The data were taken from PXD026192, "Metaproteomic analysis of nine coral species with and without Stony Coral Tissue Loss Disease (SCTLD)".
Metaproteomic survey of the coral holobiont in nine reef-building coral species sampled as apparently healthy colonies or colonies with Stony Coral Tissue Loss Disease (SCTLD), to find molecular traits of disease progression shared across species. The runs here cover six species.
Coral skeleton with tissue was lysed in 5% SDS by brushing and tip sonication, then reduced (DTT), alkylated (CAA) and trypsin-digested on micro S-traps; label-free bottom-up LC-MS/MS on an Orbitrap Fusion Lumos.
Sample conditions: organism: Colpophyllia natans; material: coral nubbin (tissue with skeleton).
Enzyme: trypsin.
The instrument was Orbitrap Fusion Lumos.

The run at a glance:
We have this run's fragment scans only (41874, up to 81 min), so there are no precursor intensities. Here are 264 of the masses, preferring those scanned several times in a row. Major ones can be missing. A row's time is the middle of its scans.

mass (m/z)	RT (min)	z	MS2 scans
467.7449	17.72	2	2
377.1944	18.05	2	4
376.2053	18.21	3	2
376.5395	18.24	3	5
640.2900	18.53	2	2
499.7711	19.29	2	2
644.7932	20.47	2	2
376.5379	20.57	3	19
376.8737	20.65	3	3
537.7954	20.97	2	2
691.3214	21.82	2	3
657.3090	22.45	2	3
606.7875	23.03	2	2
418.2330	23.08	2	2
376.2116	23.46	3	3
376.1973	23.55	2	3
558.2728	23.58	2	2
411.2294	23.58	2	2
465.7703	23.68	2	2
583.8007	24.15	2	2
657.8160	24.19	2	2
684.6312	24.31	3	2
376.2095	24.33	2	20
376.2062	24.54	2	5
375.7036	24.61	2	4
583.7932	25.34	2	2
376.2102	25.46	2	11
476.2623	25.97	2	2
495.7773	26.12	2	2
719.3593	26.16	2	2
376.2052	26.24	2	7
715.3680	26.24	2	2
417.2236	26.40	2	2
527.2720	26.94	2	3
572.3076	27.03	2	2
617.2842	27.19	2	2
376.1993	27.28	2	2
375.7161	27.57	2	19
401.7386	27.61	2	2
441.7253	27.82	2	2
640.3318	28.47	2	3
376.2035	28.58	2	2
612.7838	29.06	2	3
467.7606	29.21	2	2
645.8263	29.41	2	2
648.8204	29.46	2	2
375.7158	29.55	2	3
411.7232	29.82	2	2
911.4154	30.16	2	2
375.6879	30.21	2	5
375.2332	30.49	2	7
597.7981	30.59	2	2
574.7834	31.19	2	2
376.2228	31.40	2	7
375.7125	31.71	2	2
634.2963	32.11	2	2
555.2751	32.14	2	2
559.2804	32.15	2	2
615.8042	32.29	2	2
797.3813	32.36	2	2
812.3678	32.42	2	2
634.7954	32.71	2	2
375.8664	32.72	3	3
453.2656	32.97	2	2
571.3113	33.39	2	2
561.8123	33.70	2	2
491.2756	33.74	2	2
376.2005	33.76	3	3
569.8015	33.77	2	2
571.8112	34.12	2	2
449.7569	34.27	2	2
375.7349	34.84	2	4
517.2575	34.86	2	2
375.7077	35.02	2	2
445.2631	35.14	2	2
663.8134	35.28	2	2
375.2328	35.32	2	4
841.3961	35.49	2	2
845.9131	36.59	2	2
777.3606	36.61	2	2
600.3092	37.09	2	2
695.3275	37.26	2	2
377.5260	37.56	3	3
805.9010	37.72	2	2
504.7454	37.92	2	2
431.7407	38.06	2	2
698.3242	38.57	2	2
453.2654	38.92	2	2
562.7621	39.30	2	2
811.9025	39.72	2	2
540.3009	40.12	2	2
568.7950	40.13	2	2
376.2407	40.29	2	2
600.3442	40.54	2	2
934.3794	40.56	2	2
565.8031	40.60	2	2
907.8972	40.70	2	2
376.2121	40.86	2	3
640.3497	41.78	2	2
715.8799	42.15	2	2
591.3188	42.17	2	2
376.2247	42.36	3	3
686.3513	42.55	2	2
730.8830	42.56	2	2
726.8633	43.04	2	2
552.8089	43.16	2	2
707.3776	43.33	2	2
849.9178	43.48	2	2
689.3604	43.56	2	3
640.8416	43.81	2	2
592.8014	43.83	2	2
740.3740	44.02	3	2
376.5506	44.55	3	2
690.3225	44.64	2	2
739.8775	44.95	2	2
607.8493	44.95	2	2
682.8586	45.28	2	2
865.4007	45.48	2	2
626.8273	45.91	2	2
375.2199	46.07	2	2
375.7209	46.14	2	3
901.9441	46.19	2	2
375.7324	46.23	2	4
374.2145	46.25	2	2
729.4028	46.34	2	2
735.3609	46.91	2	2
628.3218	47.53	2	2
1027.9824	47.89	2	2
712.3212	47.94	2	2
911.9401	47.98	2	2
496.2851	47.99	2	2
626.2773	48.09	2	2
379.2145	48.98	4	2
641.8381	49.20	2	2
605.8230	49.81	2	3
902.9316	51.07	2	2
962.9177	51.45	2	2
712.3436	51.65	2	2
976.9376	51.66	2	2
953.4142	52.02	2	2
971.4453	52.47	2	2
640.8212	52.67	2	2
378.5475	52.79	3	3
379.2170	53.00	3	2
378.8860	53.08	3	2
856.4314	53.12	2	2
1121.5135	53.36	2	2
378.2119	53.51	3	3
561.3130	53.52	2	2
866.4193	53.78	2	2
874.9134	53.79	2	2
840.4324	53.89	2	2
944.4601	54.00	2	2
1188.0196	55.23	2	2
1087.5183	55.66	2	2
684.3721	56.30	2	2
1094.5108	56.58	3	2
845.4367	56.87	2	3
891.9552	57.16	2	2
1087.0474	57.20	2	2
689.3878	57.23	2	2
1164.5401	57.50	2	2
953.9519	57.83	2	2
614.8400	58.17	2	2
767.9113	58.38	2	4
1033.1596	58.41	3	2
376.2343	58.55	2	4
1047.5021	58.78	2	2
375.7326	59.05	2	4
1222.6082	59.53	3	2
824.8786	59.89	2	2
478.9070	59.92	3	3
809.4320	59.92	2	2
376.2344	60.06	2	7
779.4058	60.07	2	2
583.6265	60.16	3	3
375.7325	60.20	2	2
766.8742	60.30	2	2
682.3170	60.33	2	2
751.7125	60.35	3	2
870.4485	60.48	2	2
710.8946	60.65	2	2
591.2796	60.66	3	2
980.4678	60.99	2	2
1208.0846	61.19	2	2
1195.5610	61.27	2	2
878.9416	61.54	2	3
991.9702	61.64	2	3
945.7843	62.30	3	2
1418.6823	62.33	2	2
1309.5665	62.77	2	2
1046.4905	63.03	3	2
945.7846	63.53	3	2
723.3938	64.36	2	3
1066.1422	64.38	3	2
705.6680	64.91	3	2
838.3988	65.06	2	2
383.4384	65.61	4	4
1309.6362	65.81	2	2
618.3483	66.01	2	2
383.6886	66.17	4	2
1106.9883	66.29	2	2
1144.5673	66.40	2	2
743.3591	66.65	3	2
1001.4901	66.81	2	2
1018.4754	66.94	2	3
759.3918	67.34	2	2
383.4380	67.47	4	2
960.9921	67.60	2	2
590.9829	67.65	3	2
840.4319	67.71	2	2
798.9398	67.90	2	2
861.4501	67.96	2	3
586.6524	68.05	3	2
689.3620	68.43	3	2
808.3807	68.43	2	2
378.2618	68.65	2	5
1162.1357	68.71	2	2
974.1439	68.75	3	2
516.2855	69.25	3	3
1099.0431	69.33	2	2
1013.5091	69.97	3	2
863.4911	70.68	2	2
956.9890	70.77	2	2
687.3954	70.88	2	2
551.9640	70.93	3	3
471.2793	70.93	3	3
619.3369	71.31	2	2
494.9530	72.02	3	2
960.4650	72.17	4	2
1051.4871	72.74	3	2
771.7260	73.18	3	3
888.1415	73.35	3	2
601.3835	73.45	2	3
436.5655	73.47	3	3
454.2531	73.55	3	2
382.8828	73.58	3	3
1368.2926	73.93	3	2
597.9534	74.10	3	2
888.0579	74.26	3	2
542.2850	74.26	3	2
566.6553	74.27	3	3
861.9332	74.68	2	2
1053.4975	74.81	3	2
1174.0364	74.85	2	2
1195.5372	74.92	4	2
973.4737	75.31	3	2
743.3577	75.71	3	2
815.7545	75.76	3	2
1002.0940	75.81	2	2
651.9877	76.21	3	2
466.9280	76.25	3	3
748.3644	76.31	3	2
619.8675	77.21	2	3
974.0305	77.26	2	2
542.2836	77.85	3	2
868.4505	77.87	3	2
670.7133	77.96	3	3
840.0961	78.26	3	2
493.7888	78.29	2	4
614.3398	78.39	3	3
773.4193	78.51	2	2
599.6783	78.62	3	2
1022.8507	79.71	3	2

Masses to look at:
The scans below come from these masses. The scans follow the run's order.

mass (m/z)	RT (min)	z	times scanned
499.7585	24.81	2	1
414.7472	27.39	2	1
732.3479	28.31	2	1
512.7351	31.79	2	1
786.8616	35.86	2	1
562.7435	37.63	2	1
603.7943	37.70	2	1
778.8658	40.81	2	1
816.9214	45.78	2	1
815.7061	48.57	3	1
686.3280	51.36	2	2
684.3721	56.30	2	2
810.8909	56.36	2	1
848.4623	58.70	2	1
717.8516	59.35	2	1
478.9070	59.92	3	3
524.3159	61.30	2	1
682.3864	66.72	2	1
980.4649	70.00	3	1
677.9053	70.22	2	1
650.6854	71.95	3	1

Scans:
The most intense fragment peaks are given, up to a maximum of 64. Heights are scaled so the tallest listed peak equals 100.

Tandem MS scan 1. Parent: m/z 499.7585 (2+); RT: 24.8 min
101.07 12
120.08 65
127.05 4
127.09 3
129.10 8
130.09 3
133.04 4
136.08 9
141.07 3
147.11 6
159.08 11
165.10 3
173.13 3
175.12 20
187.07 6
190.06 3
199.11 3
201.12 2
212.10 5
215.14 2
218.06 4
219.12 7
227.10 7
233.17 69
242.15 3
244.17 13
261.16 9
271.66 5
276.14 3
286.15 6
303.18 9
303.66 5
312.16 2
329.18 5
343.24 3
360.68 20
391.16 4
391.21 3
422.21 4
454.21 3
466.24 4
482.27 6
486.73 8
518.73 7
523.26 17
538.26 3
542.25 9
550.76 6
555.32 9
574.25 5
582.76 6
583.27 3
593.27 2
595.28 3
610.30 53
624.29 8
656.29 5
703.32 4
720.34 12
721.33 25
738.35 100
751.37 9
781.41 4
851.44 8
Ranking:
* FIQSGYQR [99%]
Annotated peaks: y6 738.35, a2 233.17, imm(F) 120.08, y5 610.30, y6-NH3 721.33, y1 175.12, y6-H2O²⁺ 360.68, y4 523.26, imm(Q) 101.07, y6-H2O 720.34, imm(Y) 136.08, b2 261.16, y2 303.18, y7 851.44, y2-NH3 286.15, y3 466.24, int IQ 242.15, y5-NH3 593.27

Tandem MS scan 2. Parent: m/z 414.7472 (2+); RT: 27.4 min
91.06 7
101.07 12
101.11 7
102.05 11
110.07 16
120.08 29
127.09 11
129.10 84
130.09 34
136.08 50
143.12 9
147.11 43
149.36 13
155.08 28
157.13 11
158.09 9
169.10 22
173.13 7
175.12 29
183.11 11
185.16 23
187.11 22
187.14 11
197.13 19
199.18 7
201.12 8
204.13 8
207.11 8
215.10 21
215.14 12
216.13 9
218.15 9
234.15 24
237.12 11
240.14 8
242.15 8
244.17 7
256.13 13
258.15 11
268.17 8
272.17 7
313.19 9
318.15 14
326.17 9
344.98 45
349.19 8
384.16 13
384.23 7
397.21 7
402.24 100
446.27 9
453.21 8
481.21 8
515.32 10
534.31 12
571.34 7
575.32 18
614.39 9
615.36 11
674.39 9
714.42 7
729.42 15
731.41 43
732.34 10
Ranking:
* VDVIPASK [99%]
Annotated peaks: y4 402.24, y1-H2O 129.10, y1 147.11, y1-NH3 130.09, y2 234.15, a2 187.11, b2 215.10, y7 729.42, int PAS 256.13, y5 515.32, y6 614.39, y2-H2O 216.13, imm(K) 101.11, y4-H2O 384.23

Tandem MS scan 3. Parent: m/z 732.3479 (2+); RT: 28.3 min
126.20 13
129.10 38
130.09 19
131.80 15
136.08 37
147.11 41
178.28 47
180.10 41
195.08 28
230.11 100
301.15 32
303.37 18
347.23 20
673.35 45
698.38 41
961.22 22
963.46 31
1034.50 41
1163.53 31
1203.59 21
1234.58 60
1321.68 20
Ranking:
* TQAEAAEATEDSLK [90%]
Annotated peaks: b2 230.11, y12 1234.58, y1 147.11, y10 1034.50, y1-H2O 129.10, b3 301.15, y9 963.46, y11 1163.53, y3 347.23, y1-NH3 130.09

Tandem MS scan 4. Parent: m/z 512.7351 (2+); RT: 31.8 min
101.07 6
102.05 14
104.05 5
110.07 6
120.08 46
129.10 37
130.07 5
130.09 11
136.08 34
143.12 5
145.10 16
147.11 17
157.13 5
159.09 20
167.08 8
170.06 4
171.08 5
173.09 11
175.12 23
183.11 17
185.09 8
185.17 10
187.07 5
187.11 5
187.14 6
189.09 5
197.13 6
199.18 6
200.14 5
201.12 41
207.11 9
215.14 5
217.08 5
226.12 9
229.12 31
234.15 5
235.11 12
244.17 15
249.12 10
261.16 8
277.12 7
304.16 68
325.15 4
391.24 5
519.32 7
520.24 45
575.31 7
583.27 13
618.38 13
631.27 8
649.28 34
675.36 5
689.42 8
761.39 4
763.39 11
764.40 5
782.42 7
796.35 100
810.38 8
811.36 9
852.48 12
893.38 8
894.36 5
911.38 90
Ranking:
* IDFETDER [99%]
Annotated peaks: y6 796.35, y7 911.38, y2 304.16, imm(F) 120.08, y4 520.24, a2 201.12, y5 649.28, b2 229.12, y1 175.12, imm(E) 102.05, int FE-CO 249.12, y5-H2O 631.27, int FE 277.12, int TD-CO 189.09, int TD 217.08

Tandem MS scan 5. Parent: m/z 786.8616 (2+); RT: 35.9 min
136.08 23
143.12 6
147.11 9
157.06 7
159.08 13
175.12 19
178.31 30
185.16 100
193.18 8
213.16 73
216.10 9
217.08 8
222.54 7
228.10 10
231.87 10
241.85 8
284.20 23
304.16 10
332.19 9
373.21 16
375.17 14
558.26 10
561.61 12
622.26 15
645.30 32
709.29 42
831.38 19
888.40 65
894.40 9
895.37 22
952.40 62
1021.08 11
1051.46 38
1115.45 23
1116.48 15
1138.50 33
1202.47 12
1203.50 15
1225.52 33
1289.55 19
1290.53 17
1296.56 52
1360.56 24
Ranking:
* LVASSYGWSGNM(+15.99)ER [99%]
Annotated peaks: a2 185.16, b2 213.16, y8-CH4SO 888.40, y8 952.40, y12-CH4SO 1296.56, y6 709.29, y9-CH4SO 1051.46, y11-CH4SO 1225.52, y10-CH4SO 1138.50, y6-CH4SO 645.30, y12 1360.56, imm(Y) 136.08, y9 1115.45, b3 284.20, y7 895.37, y1 175.12, y7-CH4SO 831.38, y5 622.26, int AS 159.08, y2 304.16, y5-CH4SO 558.26

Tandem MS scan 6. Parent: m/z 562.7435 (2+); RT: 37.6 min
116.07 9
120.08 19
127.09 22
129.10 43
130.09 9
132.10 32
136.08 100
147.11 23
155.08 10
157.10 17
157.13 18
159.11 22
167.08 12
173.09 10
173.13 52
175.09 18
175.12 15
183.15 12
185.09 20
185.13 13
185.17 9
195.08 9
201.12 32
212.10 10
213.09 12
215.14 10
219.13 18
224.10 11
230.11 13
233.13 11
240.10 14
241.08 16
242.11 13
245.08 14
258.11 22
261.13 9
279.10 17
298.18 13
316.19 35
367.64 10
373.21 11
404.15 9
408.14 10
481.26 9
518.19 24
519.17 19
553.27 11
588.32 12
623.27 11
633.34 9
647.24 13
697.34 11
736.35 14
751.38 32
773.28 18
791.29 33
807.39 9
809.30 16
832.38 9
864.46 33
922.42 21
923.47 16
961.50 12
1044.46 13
Ranking:
* QEYDESGPSI [99%]
Annotated peaks: imm(Y) 136.08, y3 316.19, b7-H2O 791.29, y2-H2O 201.12, y1 132.10, b4-H2O 518.19, b2 258.11, b4-NH3 519.17, y2 219.13, b7 809.30, b2-NH3 241.08, b2-H2O 240.10, int SGP 242.11, b5-H2O 647.24, y3-H2O 298.18, a2 230.11, y4 373.21, int SGP-H2O 224.10, int EYD 408.14, b3-NH3 404.15

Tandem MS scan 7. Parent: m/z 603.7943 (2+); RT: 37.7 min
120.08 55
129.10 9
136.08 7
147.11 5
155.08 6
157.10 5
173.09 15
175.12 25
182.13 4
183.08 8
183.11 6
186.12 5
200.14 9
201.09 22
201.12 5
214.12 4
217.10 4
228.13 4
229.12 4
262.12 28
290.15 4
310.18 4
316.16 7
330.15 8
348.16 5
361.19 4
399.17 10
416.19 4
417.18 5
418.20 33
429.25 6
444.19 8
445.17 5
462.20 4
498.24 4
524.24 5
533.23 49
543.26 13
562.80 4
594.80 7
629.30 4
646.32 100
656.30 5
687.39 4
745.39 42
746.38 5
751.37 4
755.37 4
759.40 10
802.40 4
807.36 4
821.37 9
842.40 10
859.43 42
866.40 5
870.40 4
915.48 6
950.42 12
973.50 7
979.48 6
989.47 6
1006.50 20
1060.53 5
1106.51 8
Ranking:
* EAFNVIDQDR [99%]
Annotated peaks: y5 646.32, imm(F) 120.08, y4 533.23, y6 745.39, y7 859.43, y3 418.20, int FN 262.12, y1 175.12, b2 201.09, y8 1006.50, a2 173.09, b5-H2O 543.26, y7-NH3 842.40, b3-H2O 330.15, b4-H2O 444.19, b2-H2O 183.08, y8-NH3 989.47, b4-NH3 445.17, int NV-CO 186.12, int ID-CO 201.12, b3 348.16, y2 290.15, int FNV 361.19, int ID 229.12, b4 462.20, int NV 214.12, y5-NH3 629.30

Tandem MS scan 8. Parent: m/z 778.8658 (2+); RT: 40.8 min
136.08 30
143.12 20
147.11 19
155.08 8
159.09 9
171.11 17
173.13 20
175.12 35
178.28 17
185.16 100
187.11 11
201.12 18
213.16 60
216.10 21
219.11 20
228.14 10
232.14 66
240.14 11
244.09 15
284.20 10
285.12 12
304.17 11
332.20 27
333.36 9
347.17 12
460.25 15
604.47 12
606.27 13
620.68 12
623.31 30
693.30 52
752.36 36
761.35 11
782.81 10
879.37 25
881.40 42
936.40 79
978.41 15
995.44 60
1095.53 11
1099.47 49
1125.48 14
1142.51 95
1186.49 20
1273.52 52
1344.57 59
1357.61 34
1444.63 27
Relative to scan 5, this peptide measures about 15.99 Da lighter. The peaks in common include that scan's b2, b3, y1 and y2. Moved by the same mass: scan 5's y5 to 606.27, y6 to 693.30, y7 to 879.37, y8 to 936.40, y9 to 1099.47.
Ranking:
* LVASSYGWSGNMER [99%]
Annotated peaks: a2 185.16, y8 936.40, b2 213.16, y12 1344.57, y11 1273.52, y6 693.30, y9 1099.47, y1 175.12, imm(Y) 136.08, y7 879.37, int VA-CO 143.12, y10 1186.49, int VA 171.11, y5 606.27, y2 304.17, b3 284.20, imm(W) 159.09

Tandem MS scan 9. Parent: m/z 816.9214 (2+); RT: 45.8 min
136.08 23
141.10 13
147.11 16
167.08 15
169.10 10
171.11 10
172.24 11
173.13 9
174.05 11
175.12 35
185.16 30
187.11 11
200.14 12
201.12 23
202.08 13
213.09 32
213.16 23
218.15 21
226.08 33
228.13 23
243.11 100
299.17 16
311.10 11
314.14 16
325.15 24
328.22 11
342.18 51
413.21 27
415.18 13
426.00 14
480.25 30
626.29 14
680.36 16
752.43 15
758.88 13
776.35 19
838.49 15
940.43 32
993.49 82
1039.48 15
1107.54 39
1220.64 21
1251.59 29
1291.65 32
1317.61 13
Ranking:
* NQVALNPTN(+0.98)TVFDAK [95%]
Annotated peaks: b2 243.11, y9 993.49, b3 342.18, y10 1107.54, b2-NH3 226.08, y12 1291.65, y4 480.25, b4 413.21, b3-NH3 325.15, int QV 228.13, y2-NH3 201.12, y2 218.15, y11 1220.64, y1 147.11, int PTN(+0.98) 314.14, y6 680.36, int QVA 299.17, y2-H2O 200.14, int VA 171.11

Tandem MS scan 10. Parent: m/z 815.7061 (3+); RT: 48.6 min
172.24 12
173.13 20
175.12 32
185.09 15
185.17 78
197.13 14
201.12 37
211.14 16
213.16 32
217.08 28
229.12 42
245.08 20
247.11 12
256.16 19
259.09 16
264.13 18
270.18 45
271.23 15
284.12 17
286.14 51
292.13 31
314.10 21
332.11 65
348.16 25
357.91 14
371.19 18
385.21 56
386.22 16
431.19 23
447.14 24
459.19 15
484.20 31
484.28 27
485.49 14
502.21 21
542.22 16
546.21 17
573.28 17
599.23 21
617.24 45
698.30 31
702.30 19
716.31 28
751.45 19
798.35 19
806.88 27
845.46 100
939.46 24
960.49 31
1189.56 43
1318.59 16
Ranking: unidentified

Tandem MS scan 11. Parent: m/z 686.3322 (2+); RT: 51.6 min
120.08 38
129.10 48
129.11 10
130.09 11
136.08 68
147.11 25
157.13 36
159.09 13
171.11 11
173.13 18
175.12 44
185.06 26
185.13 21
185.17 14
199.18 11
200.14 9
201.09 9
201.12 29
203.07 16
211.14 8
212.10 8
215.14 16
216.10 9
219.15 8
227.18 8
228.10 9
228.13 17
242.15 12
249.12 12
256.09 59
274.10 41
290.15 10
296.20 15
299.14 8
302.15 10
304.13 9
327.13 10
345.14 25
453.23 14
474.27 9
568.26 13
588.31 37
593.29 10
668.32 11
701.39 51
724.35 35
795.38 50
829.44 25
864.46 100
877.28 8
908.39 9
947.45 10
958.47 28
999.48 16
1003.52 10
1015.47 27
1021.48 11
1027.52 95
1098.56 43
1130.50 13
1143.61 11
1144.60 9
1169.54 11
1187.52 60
Ranking:
* DSAAYYLNALDR [99%]
Annotated peaks: y7 864.46, y8 1027.52, imm(Y) 136.08, b3-H2O 256.09, y6 701.39, y1 175.12, y9 1098.56, b3 274.10, y5 588.31, int AL-CO 157.13, b2-H2O 185.06, b4 345.14, int AL 185.13, int LN 228.13, b2 203.07, y2 290.15, b4-H2O 327.13, imm(R) 129.11, y4 474.27, int LN-CO 200.14

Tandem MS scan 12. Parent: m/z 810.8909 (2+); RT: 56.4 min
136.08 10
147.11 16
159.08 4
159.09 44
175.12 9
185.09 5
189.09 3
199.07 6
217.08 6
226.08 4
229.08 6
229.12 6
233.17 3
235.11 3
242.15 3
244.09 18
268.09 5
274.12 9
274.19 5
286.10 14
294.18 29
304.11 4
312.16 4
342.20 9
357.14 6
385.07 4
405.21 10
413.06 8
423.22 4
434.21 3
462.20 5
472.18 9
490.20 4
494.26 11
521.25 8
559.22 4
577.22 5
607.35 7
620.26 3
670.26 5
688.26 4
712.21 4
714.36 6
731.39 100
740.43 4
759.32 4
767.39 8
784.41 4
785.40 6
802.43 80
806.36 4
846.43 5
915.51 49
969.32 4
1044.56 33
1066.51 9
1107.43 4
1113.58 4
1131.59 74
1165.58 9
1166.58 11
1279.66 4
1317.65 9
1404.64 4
Ranking:
* DTSWSEIAPLSC(+57.02)VR [99%]
Annotated peaks: y6 731.39, y7 802.43, y10 1131.59, y8 915.51, imm(W) 159.09, y9 1044.56, b3-H2O 286.10, y1 175.12, y11 1317.65, b4-H2O 472.18, int SW 274.12, y4 521.25, b2-H2O 199.07, b2 217.08, y7-NH3 785.40, y6-NH3 714.36, y2 274.19, a4 462.20, y10-H2O 1113.58, y7-H2O 784.41, b6-H2O 688.26, b5-H2O 559.22, b4 490.20, b3 304.11, y3 434.21, a2 189.09

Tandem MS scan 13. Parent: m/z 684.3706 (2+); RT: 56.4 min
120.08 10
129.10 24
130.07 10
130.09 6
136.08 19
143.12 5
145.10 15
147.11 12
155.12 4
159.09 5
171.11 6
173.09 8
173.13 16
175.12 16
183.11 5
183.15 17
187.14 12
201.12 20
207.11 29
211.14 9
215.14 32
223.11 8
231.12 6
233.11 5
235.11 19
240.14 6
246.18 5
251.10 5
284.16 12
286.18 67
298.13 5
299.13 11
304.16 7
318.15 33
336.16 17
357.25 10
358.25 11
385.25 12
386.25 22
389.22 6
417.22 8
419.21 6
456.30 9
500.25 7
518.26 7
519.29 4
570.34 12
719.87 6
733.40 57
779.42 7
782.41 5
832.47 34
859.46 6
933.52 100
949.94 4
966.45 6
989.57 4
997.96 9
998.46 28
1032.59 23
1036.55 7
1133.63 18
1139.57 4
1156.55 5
Ranking:
* SFTVTVYNPLAR [99%]
Annotated peaks: y8 933.52, y6 733.40, y7 832.47, b3-H2O 318.15, a2 207.11, y9 1032.59, int TV 201.12, b2 235.11, imm(Y) 136.08, y10 1133.63, int PL-CO 183.15, b3 336.16, y1 175.12, int TV-CO 173.13, y5 570.34, imm(F) 120.08, y4 456.30, int PL 211.14, b4-H2O 417.22, b5-H2O 518.26, int TV-H2O 183.11

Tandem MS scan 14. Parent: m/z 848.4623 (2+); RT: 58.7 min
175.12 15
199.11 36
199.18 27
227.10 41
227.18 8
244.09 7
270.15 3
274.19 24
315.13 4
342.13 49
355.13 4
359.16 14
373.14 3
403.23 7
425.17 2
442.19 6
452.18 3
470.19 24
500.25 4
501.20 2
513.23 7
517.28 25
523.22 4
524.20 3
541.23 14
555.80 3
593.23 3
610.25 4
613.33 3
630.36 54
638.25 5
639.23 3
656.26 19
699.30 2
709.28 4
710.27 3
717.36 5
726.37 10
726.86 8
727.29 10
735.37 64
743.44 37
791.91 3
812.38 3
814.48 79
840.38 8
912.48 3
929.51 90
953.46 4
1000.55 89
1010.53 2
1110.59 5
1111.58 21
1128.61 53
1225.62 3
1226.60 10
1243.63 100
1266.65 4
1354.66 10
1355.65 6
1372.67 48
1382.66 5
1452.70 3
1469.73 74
Ranking:
* LLPEDQANAILDEVR [90%]
Annotated peaks: y11 1243.63, y8 929.51, y9 1000.55, y13 1469.73, y13²⁺ 735.37, y10 1128.61, int PED 342.13, y12 1372.67, int PE 227.10, int PE-CO 199.11, a2 199.18, y2 274.19, int PEDQ 470.19, y10-NH3 1111.58, y1 175.12, int PEDQA 541.23, y12-H2O 1354.66, y11-NH3 1226.60, y13-H2O²⁺ 726.37, y13-NH3²⁺ 726.86, b2 227.18, y3 403.23, int DQ 244.09, y12-NH3 1355.65, y10-H2O 1110.59, y4-H2O 500.25, int EDQ-H2O 355.13, int DQA 315.13, y8-NH3 912.48, y14²⁺ 791.91, y5-H2O 613.33, int EDQ 373.14, y11-H2O 1225.62, y13-NH3 1452.70, y10-H2O²⁺ 555.80

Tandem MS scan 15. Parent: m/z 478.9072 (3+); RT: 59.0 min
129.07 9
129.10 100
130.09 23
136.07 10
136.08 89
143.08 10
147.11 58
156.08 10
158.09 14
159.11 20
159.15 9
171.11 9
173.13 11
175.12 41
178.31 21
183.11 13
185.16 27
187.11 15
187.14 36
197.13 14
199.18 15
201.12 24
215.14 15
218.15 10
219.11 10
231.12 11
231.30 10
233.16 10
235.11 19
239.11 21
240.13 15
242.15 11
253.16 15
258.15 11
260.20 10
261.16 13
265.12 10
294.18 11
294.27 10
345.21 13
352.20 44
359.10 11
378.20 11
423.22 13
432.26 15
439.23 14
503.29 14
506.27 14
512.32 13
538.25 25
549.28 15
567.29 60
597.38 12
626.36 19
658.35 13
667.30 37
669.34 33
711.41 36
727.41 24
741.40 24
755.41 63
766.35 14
Ranking:
* THLPGYVEDFEK [90%]
Annotated peaks: y1-H2O 129.10, imm(Y) 136.08, y1 147.11, b3 352.20, y5 667.30, b6 669.34, y4 538.25, y1-NH3 130.09, b2 239.11, b5 506.27, y6 766.35, y3 423.22, y2-H2O 258.15

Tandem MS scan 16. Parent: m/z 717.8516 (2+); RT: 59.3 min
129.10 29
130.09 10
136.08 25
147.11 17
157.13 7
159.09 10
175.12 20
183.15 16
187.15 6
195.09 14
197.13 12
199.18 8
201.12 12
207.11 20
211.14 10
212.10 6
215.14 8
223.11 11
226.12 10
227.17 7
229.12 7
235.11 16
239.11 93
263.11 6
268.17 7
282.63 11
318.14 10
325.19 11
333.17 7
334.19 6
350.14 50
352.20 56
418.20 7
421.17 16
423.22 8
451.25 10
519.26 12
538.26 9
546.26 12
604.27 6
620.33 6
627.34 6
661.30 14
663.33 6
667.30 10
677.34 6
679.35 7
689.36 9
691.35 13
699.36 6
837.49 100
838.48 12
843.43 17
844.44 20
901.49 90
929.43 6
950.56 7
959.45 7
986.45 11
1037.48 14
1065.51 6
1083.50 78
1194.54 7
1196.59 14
The same neutral mass as scan 15, in a different charge state and at about the same time. Recurring here: scan 15's b2, b3, y1, y3 and y5.
Ranking:
* THLPGYVEDFEK [99%]
Annotated peaks: b2 239.11, y9 1083.50, b3 352.20, y1-H2O 129.10, imm(Y) 136.08, y1 147.11, y10 1196.59, int PGYVE 546.26, y8 986.45, y5 667.30, y1-NH3 130.09, int PGY 318.14, y3 423.22, int LPG 268.17, b3-H2O 334.19, y7 929.43

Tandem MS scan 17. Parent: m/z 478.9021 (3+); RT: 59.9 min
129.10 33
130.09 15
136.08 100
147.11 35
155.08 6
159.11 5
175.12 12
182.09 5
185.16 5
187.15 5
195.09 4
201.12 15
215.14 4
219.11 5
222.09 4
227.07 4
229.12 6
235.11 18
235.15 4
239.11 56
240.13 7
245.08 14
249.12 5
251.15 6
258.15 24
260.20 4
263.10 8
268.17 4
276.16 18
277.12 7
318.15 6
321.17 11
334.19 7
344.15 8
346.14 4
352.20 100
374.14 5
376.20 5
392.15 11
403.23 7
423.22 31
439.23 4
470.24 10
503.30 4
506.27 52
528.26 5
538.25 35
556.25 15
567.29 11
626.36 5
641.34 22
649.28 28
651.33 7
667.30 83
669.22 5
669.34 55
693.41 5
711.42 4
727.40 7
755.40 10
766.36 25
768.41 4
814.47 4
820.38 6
Same neutral mass as scan 16, at another charge. The peaks in common include that scan's b2, b3, y1, y3 and y5.
Ranking:
* THLPGYVEDFEK [99%]
Annotated peaks: b3 352.20, imm(Y) 136.08, y5 667.30, b2 239.11, b6 669.34, b5 506.27, y4 538.25, y1 147.11, y1-H2O 129.10, y3 423.22, y5-H2O 649.28, y6 766.36, y2-H2O 258.15, a6 641.34, int DF-CO 235.11, y2 276.16, int VE-CO 201.12, y1-NH3 130.09, int ED 245.08, int EDF 392.15, int VED 344.15, int DF 263.10, int FE 277.12, b6-H2O 651.33, b3-H2O 334.19, int PGY 318.15, int HL 251.15, int VE 229.12, int PG 155.08, int EDF-H2O 374.14, int FE-CO 249.12, int ED-H2O 227.07, int LPG 268.17, b7 768.41

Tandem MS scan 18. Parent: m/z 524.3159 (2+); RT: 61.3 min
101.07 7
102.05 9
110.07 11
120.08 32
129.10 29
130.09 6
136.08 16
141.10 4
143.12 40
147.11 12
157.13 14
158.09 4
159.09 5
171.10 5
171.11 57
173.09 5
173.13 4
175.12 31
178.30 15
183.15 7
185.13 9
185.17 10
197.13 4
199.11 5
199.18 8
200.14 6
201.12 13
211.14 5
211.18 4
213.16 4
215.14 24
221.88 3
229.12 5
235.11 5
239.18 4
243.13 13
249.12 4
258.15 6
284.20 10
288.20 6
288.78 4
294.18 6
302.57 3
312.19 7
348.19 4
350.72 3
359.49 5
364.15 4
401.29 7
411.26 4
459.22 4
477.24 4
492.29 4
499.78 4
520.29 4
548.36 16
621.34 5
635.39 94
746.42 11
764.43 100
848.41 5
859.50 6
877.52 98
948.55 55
Ranking:
* VALESFLLR [99%]
Annotated peaks: y6 764.43, y7 877.52, y5 635.39, b2 171.11, y8 948.55, a2 143.12, imm(F) 120.08, y1 175.12, int LE-CO 215.14, y4 548.36, int AL-CO 157.13, int LE 243.13, y6-H2O 746.42, b3 284.20, imm(E) 102.05, int AL 185.13, y3 401.29, y2 288.20, y7-H2O 859.50, int SF 235.11, int ESF 364.15, int LESF 477.24, int SFL 348.19, y1-NH3 158.09

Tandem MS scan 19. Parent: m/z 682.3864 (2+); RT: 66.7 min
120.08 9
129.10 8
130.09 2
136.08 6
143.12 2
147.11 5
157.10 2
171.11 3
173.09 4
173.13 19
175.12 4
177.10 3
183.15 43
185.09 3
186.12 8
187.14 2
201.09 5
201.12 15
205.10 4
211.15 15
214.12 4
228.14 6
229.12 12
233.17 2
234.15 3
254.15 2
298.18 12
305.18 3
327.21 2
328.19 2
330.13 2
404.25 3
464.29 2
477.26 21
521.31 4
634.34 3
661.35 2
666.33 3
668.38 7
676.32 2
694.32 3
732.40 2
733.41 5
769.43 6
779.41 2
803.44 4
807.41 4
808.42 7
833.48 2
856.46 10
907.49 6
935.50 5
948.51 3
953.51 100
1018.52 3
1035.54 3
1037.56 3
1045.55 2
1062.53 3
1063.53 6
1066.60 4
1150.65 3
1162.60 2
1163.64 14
Ranking:
* SLPIPSTFGGFLK [99%]
Annotated peaks: y9 953.51, int LP-CO 183.15, y9²⁺ 477.26, a2 173.13, b2 201.12, int LP 211.15, y11 1163.64, b3 298.18, y8 856.46, imm(F) 120.08, y1-H2O 129.10, y6 668.38, y7 769.43, y1 147.11, y9-H2O 935.50, y5 521.31, int FG 205.10, y10 1066.60, int FG-CO 177.10, int PS 185.09, y1-NH3 130.09, y4 464.29, int PS-CO 157.10

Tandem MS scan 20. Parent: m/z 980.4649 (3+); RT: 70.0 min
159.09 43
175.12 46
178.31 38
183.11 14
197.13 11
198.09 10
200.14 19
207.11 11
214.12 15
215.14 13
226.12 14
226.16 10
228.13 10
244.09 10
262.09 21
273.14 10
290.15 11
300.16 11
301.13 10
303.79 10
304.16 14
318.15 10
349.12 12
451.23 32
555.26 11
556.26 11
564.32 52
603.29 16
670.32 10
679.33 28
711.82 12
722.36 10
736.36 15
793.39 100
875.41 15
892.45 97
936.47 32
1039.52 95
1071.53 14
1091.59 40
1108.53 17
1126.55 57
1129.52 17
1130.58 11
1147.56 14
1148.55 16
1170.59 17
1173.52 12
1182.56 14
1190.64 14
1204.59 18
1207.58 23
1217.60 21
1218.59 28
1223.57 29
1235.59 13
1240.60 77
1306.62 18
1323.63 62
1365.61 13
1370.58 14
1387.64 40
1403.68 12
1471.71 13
Ranking: unknown

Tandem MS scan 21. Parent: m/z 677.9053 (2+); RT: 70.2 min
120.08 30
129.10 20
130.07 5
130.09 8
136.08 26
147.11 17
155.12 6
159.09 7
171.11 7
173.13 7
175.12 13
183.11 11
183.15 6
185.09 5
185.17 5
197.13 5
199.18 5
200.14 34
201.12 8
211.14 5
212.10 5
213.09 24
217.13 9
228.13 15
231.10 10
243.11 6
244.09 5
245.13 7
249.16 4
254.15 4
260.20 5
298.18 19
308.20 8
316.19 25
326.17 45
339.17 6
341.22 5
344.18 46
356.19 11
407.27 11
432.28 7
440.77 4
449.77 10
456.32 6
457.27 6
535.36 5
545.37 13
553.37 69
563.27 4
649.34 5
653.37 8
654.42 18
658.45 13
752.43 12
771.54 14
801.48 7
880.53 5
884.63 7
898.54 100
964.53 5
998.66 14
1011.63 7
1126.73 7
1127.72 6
Ranking:
* (+42.01)-TSLLPFTPPIVK [99%]
Annotated peaks: y8 898.54, y5 553.37, b3 344.18, b3-H2O 326.17, imm(F) 120.08, a3 316.19, b2-H2O 213.09, y1-H2O 129.10, y6 654.42, y1 147.11, int SL-H2O 183.11, int PPIV 407.27, b2 231.10, y8²⁺ 449.77, int PF-CO 217.13, int PFTPPI 653.37, int PPI 308.20, int SL 201.12, y1-NH3 130.09, y7 801.48, int PF 245.13, y9 1011.63, int SL-CO 173.13, y4 456.32, int LP-CO 183.15, b4 457.27, int LP 211.14, y8-H2O 880.53, y8-H2O²⁺ 440.77

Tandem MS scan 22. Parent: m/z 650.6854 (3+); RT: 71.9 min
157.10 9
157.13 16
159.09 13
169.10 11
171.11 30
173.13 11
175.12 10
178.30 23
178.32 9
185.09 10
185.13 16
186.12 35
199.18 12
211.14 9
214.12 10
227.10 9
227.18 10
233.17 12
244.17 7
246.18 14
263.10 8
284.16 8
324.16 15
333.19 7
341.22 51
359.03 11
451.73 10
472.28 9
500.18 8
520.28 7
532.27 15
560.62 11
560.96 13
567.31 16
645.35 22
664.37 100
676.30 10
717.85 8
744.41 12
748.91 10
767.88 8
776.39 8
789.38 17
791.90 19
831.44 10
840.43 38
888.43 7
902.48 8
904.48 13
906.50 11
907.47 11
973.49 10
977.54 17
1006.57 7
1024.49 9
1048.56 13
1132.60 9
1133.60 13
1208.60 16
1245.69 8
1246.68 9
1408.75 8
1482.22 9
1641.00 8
Ranking:
* NVFDEAILAALEPPEPPK [90%]
Annotated peaks: y6 664.37, y3 341.22, a2 186.12, y3²⁺ 171.11, y9 977.54, b7 789.38, y5 567.31, int EPP 324.16, y10 1048.56, y8 906.50, b9 973.49, b6 676.30, b2 214.12, y5²⁺ 284.16, y7-NH3 776.39, b8 902.48, y2 244.17, a3 333.19

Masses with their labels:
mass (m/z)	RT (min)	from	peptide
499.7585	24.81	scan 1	FIQSGYQR
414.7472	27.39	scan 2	VDVIPASK
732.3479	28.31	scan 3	TQAEAAEATEDSLK
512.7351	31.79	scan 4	IDFETDER
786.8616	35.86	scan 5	LVASSYGWSGNM(+15.99)ER
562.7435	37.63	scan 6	QEYDESGPSI
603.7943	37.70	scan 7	EAFNVIDQDR
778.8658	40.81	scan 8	LVASSYGWSGNMER
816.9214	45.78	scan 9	NQVALNPTN(+0.98)TVFDAK
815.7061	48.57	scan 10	unlabelled
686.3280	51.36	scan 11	DSAAYYLNALDR
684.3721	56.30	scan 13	SFTVTVYNPLAR
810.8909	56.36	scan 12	DTSWSEIAPLSC(+57.02)VR
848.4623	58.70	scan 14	LLPEDQANAILDEVR
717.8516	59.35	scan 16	THLPGYVEDFEK
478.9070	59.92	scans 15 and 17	THLPGYVEDFEK
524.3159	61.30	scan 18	VALESFLLR
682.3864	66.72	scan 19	SLPIPSTFGGFLK
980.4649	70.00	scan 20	unlabelled
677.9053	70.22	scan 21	(+42.01)-TSLLPFTPPIVK
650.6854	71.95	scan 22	NVFDEAILAALEPPEPPK